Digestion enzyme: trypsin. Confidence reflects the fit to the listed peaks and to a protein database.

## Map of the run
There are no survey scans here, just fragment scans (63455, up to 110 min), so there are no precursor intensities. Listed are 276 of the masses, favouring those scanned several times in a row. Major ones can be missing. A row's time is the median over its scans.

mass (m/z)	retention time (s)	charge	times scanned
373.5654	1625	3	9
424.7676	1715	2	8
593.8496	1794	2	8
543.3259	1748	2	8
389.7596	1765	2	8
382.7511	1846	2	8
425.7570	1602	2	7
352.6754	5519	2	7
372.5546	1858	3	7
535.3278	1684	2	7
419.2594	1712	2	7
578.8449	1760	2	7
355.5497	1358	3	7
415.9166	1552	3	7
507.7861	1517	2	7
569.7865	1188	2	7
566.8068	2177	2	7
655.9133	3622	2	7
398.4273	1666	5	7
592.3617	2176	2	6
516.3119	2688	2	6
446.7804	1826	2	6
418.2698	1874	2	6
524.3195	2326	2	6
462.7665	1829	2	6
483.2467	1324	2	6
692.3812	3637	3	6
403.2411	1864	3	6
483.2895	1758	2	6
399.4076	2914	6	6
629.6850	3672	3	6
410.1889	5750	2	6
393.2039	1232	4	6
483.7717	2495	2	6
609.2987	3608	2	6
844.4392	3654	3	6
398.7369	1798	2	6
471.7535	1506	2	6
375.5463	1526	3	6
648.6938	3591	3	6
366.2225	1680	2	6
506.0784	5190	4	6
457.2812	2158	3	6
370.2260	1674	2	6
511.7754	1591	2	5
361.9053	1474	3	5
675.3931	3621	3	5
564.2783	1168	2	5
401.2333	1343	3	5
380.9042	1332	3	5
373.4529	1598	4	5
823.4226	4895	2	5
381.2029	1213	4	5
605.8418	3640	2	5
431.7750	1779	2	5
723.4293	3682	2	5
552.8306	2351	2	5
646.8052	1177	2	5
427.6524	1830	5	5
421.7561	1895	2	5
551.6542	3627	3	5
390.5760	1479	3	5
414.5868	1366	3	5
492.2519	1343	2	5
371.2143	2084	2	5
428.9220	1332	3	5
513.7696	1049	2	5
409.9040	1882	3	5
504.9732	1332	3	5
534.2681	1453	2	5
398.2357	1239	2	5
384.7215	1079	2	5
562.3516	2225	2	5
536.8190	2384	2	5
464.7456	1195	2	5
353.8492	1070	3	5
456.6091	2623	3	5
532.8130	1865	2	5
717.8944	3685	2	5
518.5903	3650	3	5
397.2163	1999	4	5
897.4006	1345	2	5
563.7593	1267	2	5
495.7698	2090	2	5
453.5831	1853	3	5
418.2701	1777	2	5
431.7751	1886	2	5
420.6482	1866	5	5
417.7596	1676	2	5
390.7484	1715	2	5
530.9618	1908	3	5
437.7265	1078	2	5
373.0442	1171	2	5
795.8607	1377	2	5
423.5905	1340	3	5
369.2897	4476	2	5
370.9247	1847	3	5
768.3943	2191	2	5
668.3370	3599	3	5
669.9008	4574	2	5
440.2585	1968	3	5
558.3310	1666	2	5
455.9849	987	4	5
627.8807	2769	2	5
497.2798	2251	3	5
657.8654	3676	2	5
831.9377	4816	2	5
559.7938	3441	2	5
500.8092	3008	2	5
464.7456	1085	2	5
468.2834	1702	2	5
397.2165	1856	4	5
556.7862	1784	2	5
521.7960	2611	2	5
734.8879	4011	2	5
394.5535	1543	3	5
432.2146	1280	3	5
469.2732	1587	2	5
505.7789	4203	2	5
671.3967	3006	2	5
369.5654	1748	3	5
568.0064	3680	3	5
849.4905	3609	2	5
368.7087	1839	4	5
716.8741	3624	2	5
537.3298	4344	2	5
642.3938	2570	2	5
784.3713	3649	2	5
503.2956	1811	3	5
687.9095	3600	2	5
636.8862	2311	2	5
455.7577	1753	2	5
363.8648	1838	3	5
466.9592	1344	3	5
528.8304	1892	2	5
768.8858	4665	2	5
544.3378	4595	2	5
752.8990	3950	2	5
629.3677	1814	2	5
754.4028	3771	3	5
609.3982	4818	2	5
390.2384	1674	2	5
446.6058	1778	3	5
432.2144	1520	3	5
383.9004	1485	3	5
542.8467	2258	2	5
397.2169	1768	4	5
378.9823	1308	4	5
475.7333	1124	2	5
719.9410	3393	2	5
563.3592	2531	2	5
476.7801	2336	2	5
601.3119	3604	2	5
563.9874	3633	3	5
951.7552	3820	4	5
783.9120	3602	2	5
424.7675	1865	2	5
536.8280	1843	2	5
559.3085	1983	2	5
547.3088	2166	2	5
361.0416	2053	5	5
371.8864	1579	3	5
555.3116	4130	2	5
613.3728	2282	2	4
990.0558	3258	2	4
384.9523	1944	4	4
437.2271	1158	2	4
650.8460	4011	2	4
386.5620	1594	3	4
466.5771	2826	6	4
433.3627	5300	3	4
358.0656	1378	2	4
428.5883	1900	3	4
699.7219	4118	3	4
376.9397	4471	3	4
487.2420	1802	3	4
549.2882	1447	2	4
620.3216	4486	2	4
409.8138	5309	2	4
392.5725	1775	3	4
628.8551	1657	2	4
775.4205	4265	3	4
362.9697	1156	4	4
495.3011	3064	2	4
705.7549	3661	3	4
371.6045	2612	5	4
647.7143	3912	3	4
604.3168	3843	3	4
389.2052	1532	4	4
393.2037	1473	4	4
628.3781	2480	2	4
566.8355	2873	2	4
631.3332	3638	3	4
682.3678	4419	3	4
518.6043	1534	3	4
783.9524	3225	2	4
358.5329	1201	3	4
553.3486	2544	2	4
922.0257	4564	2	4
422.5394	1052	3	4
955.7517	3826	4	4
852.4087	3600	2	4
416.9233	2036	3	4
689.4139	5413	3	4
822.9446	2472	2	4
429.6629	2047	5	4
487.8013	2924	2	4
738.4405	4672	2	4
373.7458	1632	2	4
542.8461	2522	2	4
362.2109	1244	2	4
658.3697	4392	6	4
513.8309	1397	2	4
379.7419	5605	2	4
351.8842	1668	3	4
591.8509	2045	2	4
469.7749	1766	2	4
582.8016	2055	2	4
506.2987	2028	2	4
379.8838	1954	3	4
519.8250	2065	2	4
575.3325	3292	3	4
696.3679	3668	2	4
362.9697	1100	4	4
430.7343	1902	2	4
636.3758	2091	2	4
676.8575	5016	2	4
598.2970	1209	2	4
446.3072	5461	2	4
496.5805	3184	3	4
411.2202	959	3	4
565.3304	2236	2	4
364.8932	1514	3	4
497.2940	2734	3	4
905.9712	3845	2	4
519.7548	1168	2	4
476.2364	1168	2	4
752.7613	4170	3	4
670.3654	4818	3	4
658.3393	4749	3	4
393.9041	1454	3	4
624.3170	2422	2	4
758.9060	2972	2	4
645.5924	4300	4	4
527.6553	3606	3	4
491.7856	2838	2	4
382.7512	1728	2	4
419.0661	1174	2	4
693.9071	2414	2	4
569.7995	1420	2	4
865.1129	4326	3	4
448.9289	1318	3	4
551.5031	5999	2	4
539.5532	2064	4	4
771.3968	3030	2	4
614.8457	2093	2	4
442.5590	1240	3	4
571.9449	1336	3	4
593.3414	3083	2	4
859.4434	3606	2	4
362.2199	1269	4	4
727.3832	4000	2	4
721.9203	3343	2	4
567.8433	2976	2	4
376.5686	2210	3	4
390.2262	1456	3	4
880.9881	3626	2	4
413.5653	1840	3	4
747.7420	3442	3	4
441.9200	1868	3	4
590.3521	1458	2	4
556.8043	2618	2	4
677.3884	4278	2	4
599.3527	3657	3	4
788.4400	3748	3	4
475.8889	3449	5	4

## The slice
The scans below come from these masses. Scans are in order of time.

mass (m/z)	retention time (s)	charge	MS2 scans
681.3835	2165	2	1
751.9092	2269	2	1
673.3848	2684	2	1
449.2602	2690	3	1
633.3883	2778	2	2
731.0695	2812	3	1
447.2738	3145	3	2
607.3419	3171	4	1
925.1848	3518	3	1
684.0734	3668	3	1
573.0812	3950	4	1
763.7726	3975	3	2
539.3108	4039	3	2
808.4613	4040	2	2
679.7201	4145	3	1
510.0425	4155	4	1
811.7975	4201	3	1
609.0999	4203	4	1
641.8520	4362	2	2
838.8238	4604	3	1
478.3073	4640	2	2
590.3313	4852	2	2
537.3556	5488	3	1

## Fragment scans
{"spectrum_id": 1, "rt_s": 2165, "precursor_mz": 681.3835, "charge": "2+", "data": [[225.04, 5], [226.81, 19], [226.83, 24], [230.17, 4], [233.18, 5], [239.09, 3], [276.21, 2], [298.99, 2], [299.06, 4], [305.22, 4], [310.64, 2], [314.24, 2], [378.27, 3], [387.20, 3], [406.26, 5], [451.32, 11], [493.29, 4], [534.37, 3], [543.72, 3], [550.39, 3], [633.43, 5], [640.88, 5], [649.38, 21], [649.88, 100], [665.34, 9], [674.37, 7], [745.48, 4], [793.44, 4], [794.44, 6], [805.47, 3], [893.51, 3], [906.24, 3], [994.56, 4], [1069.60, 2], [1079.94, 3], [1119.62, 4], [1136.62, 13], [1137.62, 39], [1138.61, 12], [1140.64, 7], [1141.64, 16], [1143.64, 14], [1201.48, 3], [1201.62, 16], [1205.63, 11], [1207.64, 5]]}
Peak identities:
mz,ion
451.32,y1
550.39,y2
406.26,b1
493.29,b2
665.34,b4
633.43,y3-CH4SO
794.44,y4-H2O
805.47,y5-CH4SO
378.27,a1
649.38,p-CH4SO++
305.22,tag ion
Shortlist:
1. (+304.21)-TSGDM(+15.99)VK(+304.21) | 0.90

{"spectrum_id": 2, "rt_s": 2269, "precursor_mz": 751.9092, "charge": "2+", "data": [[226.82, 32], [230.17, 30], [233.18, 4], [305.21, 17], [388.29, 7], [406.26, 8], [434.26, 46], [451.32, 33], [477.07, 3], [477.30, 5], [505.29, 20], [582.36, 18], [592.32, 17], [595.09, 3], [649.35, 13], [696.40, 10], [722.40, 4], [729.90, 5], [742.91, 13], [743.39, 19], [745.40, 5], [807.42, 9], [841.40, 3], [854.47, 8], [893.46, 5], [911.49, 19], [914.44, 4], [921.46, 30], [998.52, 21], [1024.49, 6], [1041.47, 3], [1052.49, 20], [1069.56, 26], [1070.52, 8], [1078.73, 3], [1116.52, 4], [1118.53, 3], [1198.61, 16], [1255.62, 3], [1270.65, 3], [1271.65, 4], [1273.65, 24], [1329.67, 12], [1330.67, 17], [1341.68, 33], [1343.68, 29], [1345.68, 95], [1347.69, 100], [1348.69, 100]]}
Peak identities:
mz,ion
451.32,y1
582.36,y2
696.40,y3
854.47,y5
911.49,y6
998.52,y7
1069.56,y8
434.26,b1
505.29,b2
592.32,b3
649.35,b4
807.42,b6
921.46,b7
1052.49,b8
406.26,a1
477.30,a2
893.46,a7
742.91,p-H2O++
743.39,p-NH3++
305.21,tag ion
Shortlist:
1. (+304.21)-EASGTGNMK(+304.21) | 0.99

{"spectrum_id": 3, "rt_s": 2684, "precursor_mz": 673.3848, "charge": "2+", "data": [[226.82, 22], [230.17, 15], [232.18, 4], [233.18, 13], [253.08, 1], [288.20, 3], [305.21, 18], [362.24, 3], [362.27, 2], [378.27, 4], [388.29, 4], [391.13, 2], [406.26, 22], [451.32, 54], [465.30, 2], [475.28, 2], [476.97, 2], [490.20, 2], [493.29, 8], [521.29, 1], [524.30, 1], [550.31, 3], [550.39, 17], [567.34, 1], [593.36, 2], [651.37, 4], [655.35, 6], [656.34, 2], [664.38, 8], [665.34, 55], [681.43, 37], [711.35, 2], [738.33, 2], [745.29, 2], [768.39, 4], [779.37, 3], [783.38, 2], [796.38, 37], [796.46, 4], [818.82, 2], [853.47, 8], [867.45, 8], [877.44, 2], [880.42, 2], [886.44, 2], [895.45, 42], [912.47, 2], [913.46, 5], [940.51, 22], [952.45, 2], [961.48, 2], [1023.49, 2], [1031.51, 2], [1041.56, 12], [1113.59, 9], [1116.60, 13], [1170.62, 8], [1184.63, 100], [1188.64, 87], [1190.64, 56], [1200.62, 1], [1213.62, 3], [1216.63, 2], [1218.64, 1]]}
Relative to scan 1, the neutral mass is about 16.00 Da lighter. Recurring here: scan 1's b1, b2, b4, y1 and y2.
Peak identities:
mz,ion
451.32,y1
550.39,y2
681.43,y3
796.46,y4
853.47,y5
940.51,y6
406.26,b1
493.29,b2
550.31,b3
665.34,b4
796.38,b5
895.45,b6
475.28,b2-H2O
877.44,b6-H2O
378.27,a1
465.30,a2
768.39,a5
867.45,a6
664.38,p-H2O++
391.13,int(SGDM)
305.21,tag ion
Shortlist:
1. (+304.21)-TSGDMVK(+304.21) | 0.99

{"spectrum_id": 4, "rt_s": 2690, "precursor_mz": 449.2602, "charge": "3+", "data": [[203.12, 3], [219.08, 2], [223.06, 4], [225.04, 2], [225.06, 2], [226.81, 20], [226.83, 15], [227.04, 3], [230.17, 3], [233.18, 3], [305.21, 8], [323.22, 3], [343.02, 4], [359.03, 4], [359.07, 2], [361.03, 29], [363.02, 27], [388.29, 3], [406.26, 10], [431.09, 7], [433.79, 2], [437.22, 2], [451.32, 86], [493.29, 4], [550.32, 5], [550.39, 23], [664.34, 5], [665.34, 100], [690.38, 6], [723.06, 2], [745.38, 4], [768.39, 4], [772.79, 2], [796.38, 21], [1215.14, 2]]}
The same neutral mass as scan 3, at another charge and at about the same time. The peaks in common include that scan's b1, b2, b3, b4, b5, y1 and y2.
Peak identities:
mz,ion
451.32,y1
550.39,y2
406.26,b1
493.29,b2
550.32,b3
665.34,b4
796.38,b5
768.39,a5
305.21,tag ion
Shortlist:
1. (+304.21)-TSGDMVK(+304.21) | 0.99

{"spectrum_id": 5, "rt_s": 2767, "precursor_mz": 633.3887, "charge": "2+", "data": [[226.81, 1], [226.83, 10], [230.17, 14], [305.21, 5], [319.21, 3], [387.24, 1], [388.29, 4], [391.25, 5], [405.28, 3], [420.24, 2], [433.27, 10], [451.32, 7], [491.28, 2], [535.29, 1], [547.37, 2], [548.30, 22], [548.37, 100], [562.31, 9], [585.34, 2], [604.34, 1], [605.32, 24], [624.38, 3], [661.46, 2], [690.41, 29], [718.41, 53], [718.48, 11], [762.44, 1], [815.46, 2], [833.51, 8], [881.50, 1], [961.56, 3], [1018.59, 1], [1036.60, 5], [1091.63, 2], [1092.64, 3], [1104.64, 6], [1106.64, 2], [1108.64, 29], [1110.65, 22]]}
Peak identities:
mz,ion
451.32,y1
548.37,y2
661.46,y3
718.48,y4
420.24,b1
491.28,b2
548.30,b3
605.32,b4
718.41,b5
815.46,b6
690.41,a5
624.38,p-H2O++
305.21,tag ion
Shortlist:
1. (+304.21)-DAGGLPK(+304.21) | 0.99

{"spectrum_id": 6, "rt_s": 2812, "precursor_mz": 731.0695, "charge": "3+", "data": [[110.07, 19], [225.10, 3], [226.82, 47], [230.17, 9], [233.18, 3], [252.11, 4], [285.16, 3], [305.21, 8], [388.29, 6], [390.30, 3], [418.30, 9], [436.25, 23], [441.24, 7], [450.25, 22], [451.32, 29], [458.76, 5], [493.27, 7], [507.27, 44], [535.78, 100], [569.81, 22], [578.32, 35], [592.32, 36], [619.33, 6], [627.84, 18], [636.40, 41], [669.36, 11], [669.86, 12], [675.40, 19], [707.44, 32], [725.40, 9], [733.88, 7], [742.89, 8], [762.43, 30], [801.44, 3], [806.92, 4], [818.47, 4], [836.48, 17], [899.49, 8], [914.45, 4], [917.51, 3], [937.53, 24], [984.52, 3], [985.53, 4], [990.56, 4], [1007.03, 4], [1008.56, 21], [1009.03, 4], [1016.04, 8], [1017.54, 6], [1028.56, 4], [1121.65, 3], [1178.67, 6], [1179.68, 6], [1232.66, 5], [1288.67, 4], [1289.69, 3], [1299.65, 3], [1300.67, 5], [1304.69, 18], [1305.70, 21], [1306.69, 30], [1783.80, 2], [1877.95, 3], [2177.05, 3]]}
Peak identities:
mz,ion
451.32,y1
636.40,y3
707.44,y4
836.48,y5
937.53,y6
1008.56,y7
1121.65,y8
1178.67,y9
418.30,b1
675.40,b3
762.43,b4
899.49,b5
450.25,b5++
507.27,b6++
535.78,b7++
592.32,b8++
627.84,b9++
742.89,b11++
806.92,b13++
818.47,y5-H2O
990.56,y7-H2O
441.24,b5-H2O++
619.33,b9-NH3++
669.36,b10-H2O++
733.88,b11-H2O++
390.30,a1
725.40,p-NH3+++
225.10,int(SH)
252.11,int(HN)
285.16,int(NGL)
110.07,imm H
305.21,tag ion
669.86,b10-H2O++ isotope
1179.68,y9 isotope
Shortlist:
1. (+304.21)-LEQSHNGLATEAGQK(+304.21) | 0.99

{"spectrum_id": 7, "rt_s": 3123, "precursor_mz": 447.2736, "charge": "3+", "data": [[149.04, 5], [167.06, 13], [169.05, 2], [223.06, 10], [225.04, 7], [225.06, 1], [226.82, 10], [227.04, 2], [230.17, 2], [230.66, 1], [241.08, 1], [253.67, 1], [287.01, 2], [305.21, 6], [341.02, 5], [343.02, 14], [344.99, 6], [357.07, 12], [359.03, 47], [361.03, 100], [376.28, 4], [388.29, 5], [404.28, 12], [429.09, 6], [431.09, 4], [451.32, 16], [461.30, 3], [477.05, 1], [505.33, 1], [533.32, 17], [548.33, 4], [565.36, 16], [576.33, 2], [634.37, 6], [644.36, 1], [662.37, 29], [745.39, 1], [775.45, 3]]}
Peak identities: -
Shortlist: unidentified

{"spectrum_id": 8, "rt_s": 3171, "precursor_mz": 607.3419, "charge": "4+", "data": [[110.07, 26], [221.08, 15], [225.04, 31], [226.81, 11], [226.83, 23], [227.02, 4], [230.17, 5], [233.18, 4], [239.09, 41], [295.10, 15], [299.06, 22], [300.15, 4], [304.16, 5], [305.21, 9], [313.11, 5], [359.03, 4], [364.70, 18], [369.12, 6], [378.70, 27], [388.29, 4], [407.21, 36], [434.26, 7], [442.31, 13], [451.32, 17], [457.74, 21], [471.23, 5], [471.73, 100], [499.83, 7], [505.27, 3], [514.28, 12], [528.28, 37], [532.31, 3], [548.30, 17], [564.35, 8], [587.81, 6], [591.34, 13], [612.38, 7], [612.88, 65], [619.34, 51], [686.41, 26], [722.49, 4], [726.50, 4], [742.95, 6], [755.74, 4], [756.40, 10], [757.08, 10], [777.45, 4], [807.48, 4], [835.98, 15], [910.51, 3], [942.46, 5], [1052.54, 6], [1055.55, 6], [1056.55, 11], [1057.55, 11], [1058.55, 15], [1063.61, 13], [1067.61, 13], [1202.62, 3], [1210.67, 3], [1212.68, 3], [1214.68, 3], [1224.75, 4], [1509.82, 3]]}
Peak identities:
mz,ion
451.32,y1
442.31,y2++
499.83,y3++
564.35,y4++
1224.75,y5
612.88,y5++
686.41,y6++
742.95,y7++
807.48,y8++
835.98,y9++
434.26,b1
548.30,b2
619.34,b3
378.70,b4++
407.21,b5++
942.46,b6
471.73,b6++
1055.55,b7
528.28,b7++
1202.62,b8
591.34,a3
300.15,int(GEL)
110.07,imm H
305.21,tag ion
Shortlist:
1. (+304.21)-ENAHGELFPEDK(+304.21)K(+304.21) | 0.99

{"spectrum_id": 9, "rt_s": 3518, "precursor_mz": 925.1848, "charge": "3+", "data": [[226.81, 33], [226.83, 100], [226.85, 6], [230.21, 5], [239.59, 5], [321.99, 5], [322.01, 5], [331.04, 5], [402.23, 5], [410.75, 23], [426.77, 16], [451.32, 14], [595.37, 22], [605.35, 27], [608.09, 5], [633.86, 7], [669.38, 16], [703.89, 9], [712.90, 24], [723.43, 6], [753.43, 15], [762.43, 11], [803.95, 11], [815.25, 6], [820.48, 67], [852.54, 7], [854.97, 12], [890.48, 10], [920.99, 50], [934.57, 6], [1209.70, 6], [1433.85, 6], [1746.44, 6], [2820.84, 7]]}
Peak identities:
mz,ion
451.32,y1
595.37,y3
723.43,y4
820.48,y5
410.75,y5++
852.54,b2
426.77,b2++
1209.70,b5
605.35,b5++
633.86,b6++
669.38,b7++
712.90,b8++
762.43,b9++
920.99,b12++
402.23,y5-NH3++
703.89,b8-H2O++
753.43,b9-H2O++
803.95,b10-H2O++
854.97,b11-NH3++
Shortlist:
1. (+304.21)-K(+304.21)DIEDGASVTTDLPQGSK(+304.21) | 0.99

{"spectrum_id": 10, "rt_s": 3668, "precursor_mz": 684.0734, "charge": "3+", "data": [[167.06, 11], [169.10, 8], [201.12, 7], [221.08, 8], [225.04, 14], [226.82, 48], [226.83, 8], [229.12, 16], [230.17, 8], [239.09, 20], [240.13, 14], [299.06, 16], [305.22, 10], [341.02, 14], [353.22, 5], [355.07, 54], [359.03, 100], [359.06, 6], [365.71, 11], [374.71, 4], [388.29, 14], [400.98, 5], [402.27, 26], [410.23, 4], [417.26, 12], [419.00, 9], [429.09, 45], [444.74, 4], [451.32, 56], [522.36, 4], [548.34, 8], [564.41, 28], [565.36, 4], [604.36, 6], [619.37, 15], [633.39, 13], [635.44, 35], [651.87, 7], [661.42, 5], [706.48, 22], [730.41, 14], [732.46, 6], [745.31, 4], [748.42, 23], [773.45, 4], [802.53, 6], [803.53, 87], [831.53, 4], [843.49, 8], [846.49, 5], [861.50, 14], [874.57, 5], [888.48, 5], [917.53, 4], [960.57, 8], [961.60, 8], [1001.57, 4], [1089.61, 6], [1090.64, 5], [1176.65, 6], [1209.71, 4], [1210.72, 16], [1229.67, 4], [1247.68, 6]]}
Peak identities:
mz,ion
451.32,y1
564.41,y2
635.44,y3
706.48,y4
803.53,y5
402.27,y5++
874.57,y6
961.60,y7
1090.64,y8
633.39,b3
748.42,b4
374.71,b4++
861.50,b5
960.57,b6
1089.61,b7
1176.65,b8
1247.68,b9
730.41,b4-H2O
365.71,b4-H2O++
843.49,b5-H2O
1229.67,b9-H2O
169.10,int(AP)
201.12,int(DL-CO)
229.12,int(DL)
240.13,int(APA)
353.22,int(PAAL)
548.34,int(K(+304.21)D)
619.37,int(AK(+304.21)D)
661.42,int(K(+304.21)DL)
732.46,int(AK(+304.21)DL)
305.22,tag ion
Shortlist:
1. EAK(+304.21)DLVESAPAALK(+304.21) | 0.99

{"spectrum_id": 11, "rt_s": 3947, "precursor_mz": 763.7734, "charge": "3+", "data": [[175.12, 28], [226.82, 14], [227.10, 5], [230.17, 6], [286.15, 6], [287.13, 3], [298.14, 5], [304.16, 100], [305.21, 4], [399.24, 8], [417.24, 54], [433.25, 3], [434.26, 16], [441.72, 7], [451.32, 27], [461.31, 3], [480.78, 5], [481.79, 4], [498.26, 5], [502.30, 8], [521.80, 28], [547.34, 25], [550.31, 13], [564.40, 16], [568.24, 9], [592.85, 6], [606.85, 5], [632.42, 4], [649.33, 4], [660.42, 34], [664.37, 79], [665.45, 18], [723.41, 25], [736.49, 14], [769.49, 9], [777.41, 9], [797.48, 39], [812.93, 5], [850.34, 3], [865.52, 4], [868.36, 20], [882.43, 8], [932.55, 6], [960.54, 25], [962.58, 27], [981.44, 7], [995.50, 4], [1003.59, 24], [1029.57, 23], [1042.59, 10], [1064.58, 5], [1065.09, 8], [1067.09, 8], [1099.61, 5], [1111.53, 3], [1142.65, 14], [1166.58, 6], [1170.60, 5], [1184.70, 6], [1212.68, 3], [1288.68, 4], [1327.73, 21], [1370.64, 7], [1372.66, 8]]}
Peak identities:
mz,ion
451.32,y1
564.40,y2
665.45,y3
736.49,y4
865.52,y5
962.58,y6
481.79,y6++
461.31,b1
1042.59,b7
521.80,b7++
1099.61,b8
550.31,b8++
606.85,b9++
1327.73,b10
664.37,b10++
777.41,b12++
812.93,b13++
399.24,b5-NH3++
298.14,int(PEA)
305.21,tag ion
Shortlist:
1. (+304.21)-RAPQGIDGIDPEATLK(+304.21) | 0.99

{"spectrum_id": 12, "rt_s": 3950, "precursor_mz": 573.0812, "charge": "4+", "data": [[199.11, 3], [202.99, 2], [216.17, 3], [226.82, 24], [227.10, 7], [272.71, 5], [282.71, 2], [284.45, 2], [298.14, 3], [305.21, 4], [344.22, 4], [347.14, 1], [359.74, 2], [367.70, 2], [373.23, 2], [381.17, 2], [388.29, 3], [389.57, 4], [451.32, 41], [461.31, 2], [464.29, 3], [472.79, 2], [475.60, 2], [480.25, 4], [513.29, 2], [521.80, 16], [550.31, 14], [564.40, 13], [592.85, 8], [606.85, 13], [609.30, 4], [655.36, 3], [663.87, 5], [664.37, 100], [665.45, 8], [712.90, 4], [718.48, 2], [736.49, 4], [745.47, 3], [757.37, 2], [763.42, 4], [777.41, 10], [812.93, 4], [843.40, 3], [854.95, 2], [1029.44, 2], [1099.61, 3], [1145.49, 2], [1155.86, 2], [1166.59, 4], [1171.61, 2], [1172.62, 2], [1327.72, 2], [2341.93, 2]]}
Same neutral mass as scan 11, at another charge and at about the same time. Shared peaks include that scan's b10, b10++, b12++, b13++, y1, y2, y3 and y4.
Peak identities:
mz,ion
451.32,y1
564.40,y2
282.71,y2++
665.45,y3
736.49,y4
461.31,b1
464.29,b6++
521.80,b7++
1099.61,b8
550.31,b8++
606.85,b9++
1327.72,b10
664.37,b10++
712.90,b11++
777.41,b12++
812.93,b13++
718.48,y4-H2O
359.74,y4-H2O++
472.79,y6-H2O++
513.29,b7-NH3++
655.36,b10-H2O++
854.95,b14-NH3++
199.11,int(PE-CO)
227.10,int(PE)
298.14,int(PEA)
305.21,tag ion
Shortlist:
1. (+304.21)-RAPQGIDGIDPEATLK(+304.21) | 0.99

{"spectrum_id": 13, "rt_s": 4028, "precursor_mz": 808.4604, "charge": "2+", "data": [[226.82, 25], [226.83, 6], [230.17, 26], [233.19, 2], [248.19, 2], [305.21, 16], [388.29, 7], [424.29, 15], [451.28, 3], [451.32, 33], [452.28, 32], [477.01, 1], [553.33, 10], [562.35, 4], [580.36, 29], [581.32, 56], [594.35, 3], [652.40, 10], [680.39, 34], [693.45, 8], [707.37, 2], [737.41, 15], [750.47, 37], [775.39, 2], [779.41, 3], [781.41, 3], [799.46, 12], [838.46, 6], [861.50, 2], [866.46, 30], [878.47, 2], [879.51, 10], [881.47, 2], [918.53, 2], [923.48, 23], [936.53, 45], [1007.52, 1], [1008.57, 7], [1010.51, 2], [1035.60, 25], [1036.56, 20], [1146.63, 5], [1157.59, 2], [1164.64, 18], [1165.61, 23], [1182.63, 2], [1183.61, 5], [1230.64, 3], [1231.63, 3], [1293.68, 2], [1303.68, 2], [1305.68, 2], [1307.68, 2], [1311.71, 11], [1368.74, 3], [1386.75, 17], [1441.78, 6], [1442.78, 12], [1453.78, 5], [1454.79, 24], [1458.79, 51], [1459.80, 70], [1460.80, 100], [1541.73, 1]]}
Peak identities:
mz,ion
451.32,y1
580.36,y2
693.45,y3
750.47,y4
879.51,y5
936.53,y6
1035.60,y7
1164.64,y8
452.28,b1
581.32,b2
680.39,b3
737.41,b4
866.46,b5
923.48,b6
1036.56,b7
1165.61,b8
562.35,y2-H2O
861.50,y5-H2O
918.53,y6-H2O
1146.63,y8-H2O
424.29,a1
553.33,a2
652.40,a3
838.46,a5
1008.57,a7
799.46,p-H2O++
305.21,tag ion
Shortlist:
1. (+304.21)-FEVGEGIEK(+304.21) | 0.99

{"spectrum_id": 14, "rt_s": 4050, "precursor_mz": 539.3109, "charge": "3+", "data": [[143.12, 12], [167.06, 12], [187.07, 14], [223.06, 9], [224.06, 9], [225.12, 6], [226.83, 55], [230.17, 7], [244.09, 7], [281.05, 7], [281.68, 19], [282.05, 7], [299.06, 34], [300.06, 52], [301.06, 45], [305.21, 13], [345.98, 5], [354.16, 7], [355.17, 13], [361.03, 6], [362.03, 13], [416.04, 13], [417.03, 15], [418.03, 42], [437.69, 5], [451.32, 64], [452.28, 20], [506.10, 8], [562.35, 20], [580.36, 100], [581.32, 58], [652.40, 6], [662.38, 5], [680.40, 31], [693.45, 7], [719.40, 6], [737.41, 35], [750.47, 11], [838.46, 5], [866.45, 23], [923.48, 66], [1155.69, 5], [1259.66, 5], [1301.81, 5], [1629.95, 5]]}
Same neutral mass as scan 13, at another charge and at about the same time. Shared peaks include that scan's b3, b4, b5, b6, y1, y2, y3 and y4.
Peak identities:
mz,ion
451.32,y1
580.36,y2
693.45,y3
750.47,y4
452.28,b1
581.32,b2
680.40,b3
737.41,b4
866.45,b5
923.48,b6
562.35,y2-H2O
281.68,y2-H2O++
662.38,b3-H2O
719.40,b4-H2O
652.40,a3
838.46,a5
187.07,int(GE)
244.09,int(GEG)
305.21,tag ion
Shortlist:
1. (+304.21)-FEVGEGIEK(+304.21) | 0.99

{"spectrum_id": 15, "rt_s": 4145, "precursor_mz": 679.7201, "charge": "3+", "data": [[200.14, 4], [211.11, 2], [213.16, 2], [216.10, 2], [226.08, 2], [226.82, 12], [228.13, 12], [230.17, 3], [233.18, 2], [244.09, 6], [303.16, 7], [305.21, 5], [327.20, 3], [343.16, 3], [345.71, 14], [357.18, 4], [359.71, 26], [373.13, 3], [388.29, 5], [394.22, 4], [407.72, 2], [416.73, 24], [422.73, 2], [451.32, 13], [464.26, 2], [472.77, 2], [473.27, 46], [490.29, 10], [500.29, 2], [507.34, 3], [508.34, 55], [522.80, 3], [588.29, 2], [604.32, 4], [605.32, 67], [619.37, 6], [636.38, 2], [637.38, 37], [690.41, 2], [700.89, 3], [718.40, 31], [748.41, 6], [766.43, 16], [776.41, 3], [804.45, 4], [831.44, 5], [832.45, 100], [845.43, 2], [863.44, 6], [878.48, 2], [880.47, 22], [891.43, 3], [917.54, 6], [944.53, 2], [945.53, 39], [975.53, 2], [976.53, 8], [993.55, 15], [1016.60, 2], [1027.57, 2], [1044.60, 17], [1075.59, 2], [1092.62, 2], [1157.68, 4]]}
Peak identities:
mz,ion
451.32,y1
508.34,y2
637.38,y3
766.43,y4
880.47,y5
993.55,y6
1092.62,y7
490.29,b2
605.32,b3
718.40,b4
832.45,b5
945.53,b6
1044.60,b7
1157.68,b8
619.37,y3-H2O
748.41,y4-H2O
863.44,y5-NH3
975.53,y6-H2O
976.53,y6-NH3
1075.59,y7-NH3
473.27,b2-NH3
588.29,b3-NH3
1027.57,b7-NH3
690.41,a4
804.45,a5
917.54,a6
1016.60,a7
200.14,int(IN-CO)
213.16,int(LV)
216.10,int(QD-CO)
228.13,int(IN)
244.09,int(QD)
327.20,int(NLV)
343.16,int(DIN)
357.18,int(QDI)
373.13,int(NEE)
305.21,tag ion
Shortlist:
1. (+304.21)-GQDINLVLNEEGK(+304.21) | 0.99

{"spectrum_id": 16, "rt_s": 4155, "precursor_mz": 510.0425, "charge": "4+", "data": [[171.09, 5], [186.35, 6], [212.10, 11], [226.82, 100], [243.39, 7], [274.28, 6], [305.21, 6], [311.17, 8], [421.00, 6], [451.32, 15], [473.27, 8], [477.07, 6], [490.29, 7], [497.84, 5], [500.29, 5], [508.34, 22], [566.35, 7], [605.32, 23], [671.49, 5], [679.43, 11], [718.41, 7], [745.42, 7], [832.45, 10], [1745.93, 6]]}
Same neutral mass as scan 15, in a different charge state and at about the same time. Shared peaks include scan 15's b2, b3, b4, b5, y1 and y2.
Peak identities:
mz,ion
451.32,y1
508.34,y2
490.29,b2
605.32,b3
718.41,b4
832.45,b5
473.27,b2-NH3
305.21,tag ion
Shortlist:
1. (+304.21)-GQDINLVLNEEGK(+304.21) | 0.99

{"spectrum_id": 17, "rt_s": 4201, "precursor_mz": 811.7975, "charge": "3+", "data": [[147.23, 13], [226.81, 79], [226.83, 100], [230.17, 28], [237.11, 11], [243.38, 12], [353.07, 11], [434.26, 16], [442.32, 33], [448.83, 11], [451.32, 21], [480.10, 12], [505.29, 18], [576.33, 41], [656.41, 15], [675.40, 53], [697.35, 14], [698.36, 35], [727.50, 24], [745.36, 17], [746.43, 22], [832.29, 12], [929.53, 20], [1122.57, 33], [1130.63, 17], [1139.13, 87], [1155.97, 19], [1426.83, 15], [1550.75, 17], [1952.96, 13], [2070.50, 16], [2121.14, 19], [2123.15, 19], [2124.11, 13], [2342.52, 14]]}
Peak identities:
mz,ion
451.32,y1
442.32,y2++
656.41,y6++
1426.83,y7
929.53,y11++
434.26,b1
505.29,b2
576.33,b3
675.40,b4
746.43,b5
1122.57,b8
1550.75,b12
Shortlist:
1. (+304.21)-EAAVAFNDLAEDK(+304.21)K(+304.21) | 0.99

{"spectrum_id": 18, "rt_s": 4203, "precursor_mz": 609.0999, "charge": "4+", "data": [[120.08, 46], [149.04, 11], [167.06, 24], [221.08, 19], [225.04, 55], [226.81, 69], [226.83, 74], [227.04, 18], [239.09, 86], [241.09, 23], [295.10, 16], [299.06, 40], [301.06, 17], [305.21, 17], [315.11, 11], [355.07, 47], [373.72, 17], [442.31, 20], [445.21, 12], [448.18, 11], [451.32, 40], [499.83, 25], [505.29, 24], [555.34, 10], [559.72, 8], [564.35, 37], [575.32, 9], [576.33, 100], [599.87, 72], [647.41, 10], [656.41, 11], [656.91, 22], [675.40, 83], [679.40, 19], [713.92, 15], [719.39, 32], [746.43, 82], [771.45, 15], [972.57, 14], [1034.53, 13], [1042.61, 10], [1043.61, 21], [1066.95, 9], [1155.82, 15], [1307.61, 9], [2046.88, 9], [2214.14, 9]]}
Same neutral mass as scan 17, in a different charge state and at about the same time. The peaks in common include scan 17's b2, b3, b4, b5, y1, y2++ and y6++.
Peak identities:
mz,ion
451.32,y1
442.31,y2++
499.83,y3++
564.35,y4++
599.87,y5++
656.41,y6++
713.92,y7++
505.29,b2
576.33,b3
675.40,b4
746.43,b5
555.34,y4-H2O++
647.41,y6-H2O++
448.18,int(AFND)
120.08,imm F
305.21,tag ion
Shortlist:
1. (+304.21)-EAAVAFNDLAEDK(+304.21)K(+304.21) | 0.99

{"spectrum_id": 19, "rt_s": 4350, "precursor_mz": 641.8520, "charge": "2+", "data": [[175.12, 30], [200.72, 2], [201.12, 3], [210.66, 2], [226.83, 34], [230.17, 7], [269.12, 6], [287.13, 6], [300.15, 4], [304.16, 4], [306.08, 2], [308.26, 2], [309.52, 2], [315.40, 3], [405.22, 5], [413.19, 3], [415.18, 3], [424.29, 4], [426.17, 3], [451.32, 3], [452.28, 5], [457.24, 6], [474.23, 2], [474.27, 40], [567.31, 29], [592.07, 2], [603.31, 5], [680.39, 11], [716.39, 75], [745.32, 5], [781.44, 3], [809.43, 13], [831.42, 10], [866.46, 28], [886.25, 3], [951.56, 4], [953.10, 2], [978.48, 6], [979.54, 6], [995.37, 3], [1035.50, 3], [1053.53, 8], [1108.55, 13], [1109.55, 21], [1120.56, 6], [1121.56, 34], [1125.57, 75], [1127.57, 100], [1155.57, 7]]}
Peak identities: -
Shortlist: no peptide assigned

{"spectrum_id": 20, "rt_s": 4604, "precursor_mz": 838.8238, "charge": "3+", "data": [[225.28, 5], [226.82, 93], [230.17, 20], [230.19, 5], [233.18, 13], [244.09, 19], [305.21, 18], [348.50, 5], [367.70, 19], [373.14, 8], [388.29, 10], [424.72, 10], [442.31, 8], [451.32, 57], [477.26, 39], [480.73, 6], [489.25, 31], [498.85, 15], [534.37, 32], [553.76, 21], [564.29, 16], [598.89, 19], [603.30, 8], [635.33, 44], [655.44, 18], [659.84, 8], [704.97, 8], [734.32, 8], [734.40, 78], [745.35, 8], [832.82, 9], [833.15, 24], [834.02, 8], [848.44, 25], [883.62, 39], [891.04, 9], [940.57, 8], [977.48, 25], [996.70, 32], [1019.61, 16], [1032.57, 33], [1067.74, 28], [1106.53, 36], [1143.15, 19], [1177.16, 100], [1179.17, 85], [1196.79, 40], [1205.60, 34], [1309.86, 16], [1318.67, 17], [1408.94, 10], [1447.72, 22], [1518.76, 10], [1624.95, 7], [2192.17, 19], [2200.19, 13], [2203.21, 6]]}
Peak identities:
mz,ion
451.32,y1
883.62,y2
442.31,y2++
996.70,y3
498.85,y3++
1067.74,y4
534.37,y4++
1196.79,y5
598.89,y5++
1309.86,y6
655.44,y6++
1408.94,y7
704.97,y7++
834.02,y9++
891.04,y10++
940.57,y11++
1019.61,y13++
477.26,b2
564.29,b3
635.33,b4
734.40,b5
848.44,b6
977.48,b7
1106.53,b8
1205.60,b9
1318.67,b10
1447.72,b11
1518.76,b12
1032.57,b14++
832.82,p-H2O+++
833.15,p-NH3+++
244.09,int(NE)
373.14,int(NEE)
305.21,tag ion
Shortlist:
1. (+304.21)-GDSAVNEEVIEALK(+304.21)K(+304.21) | 0.99

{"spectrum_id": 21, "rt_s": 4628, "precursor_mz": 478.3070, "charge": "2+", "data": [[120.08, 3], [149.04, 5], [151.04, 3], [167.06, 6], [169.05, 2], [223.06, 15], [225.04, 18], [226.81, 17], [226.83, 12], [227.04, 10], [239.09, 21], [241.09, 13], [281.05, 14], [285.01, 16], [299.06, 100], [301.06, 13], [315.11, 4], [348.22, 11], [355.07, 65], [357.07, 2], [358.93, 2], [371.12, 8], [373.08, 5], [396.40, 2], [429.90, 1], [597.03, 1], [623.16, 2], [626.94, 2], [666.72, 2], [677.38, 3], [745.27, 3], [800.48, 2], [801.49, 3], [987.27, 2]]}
Peak identities: -
Shortlist: no confident match

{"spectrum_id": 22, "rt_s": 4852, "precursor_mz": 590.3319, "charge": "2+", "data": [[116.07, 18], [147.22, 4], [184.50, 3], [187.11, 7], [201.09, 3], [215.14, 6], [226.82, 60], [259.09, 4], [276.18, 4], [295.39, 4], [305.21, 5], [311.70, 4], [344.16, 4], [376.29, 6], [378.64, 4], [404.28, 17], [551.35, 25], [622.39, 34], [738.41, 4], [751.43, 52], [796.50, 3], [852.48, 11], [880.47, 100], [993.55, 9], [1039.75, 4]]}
Peak identities:
mz,ion
116.07,y1
187.11,y2
404.28,b1
551.35,b2
622.39,b3
751.43,b4
880.47,b5
993.55,b6
376.29,a1
852.48,a5
201.09,int(AE)
259.09,int(EE)
305.21,tag ion
Shortlist:
1. (+304.21)-VFAEELAP | 0.99

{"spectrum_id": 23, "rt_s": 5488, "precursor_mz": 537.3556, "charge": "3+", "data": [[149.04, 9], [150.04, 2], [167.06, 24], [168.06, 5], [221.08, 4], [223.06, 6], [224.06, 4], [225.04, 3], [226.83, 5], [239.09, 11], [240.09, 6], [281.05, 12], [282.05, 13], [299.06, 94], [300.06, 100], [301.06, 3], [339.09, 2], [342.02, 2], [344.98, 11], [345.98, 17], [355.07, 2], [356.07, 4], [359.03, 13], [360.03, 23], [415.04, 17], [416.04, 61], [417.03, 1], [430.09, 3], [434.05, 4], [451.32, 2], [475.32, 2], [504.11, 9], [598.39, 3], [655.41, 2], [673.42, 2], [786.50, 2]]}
Peak identities:
mz,ion
451.32,y1
598.39,y2
475.32,b2
673.42,b4
786.50,b5
655.41,b4-H2O
Shortlist:
1. (+304.21)-GIPTLLLFK(+304.21) | 0.90

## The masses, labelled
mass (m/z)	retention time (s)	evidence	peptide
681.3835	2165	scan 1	(+304.21)-TSGDM(+15.99)VK(+304.21)
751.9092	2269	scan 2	(+304.21)-EASGTGNMK(+304.21)
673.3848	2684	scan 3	(+304.21)-TSGDMVK(+304.21)
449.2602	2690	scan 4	(+304.21)-TSGDMVK(+304.21)
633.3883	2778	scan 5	(+304.21)-DAGGLPK(+304.21)
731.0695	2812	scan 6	(+304.21)-LEQSHNGLATEAGQK(+304.21)
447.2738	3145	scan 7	unknown
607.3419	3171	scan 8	(+304.21)-ENAHGELFPEDK(+304.21)K(+304.21)
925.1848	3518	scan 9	(+304.21)-K(+304.21)DIEDGASVTTDLPQGSK(+304.21)
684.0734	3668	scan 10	EAK(+304.21)DLVESAPAALK(+304.21)
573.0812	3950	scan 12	(+304.21)-RAPQGIDGIDPEATLK(+304.21)
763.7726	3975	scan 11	(+304.21)-RAPQGIDGIDPEATLK(+304.21)
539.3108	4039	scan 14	(+304.21)-FEVGEGIEK(+304.21)
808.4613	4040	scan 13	(+304.21)-FEVGEGIEK(+304.21)
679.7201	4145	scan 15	(+304.21)-GQDINLVLNEEGK(+304.21)
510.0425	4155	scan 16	(+304.21)-GQDINLVLNEEGK(+304.21)
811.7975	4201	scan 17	(+304.21)-EAAVAFNDLAEDK(+304.21)K(+304.21)
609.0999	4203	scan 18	(+304.21)-EAAVAFNDLAEDK(+304.21)K(+304.21)
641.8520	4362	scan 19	unknown
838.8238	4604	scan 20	(+304.21)-GDSAVNEEVIEALK(+304.21)K(+304.21)
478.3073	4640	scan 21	unknown
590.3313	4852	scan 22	(+304.21)-VFAEELAP
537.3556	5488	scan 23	(+304.21)-GIPTLLLFK(+304.21)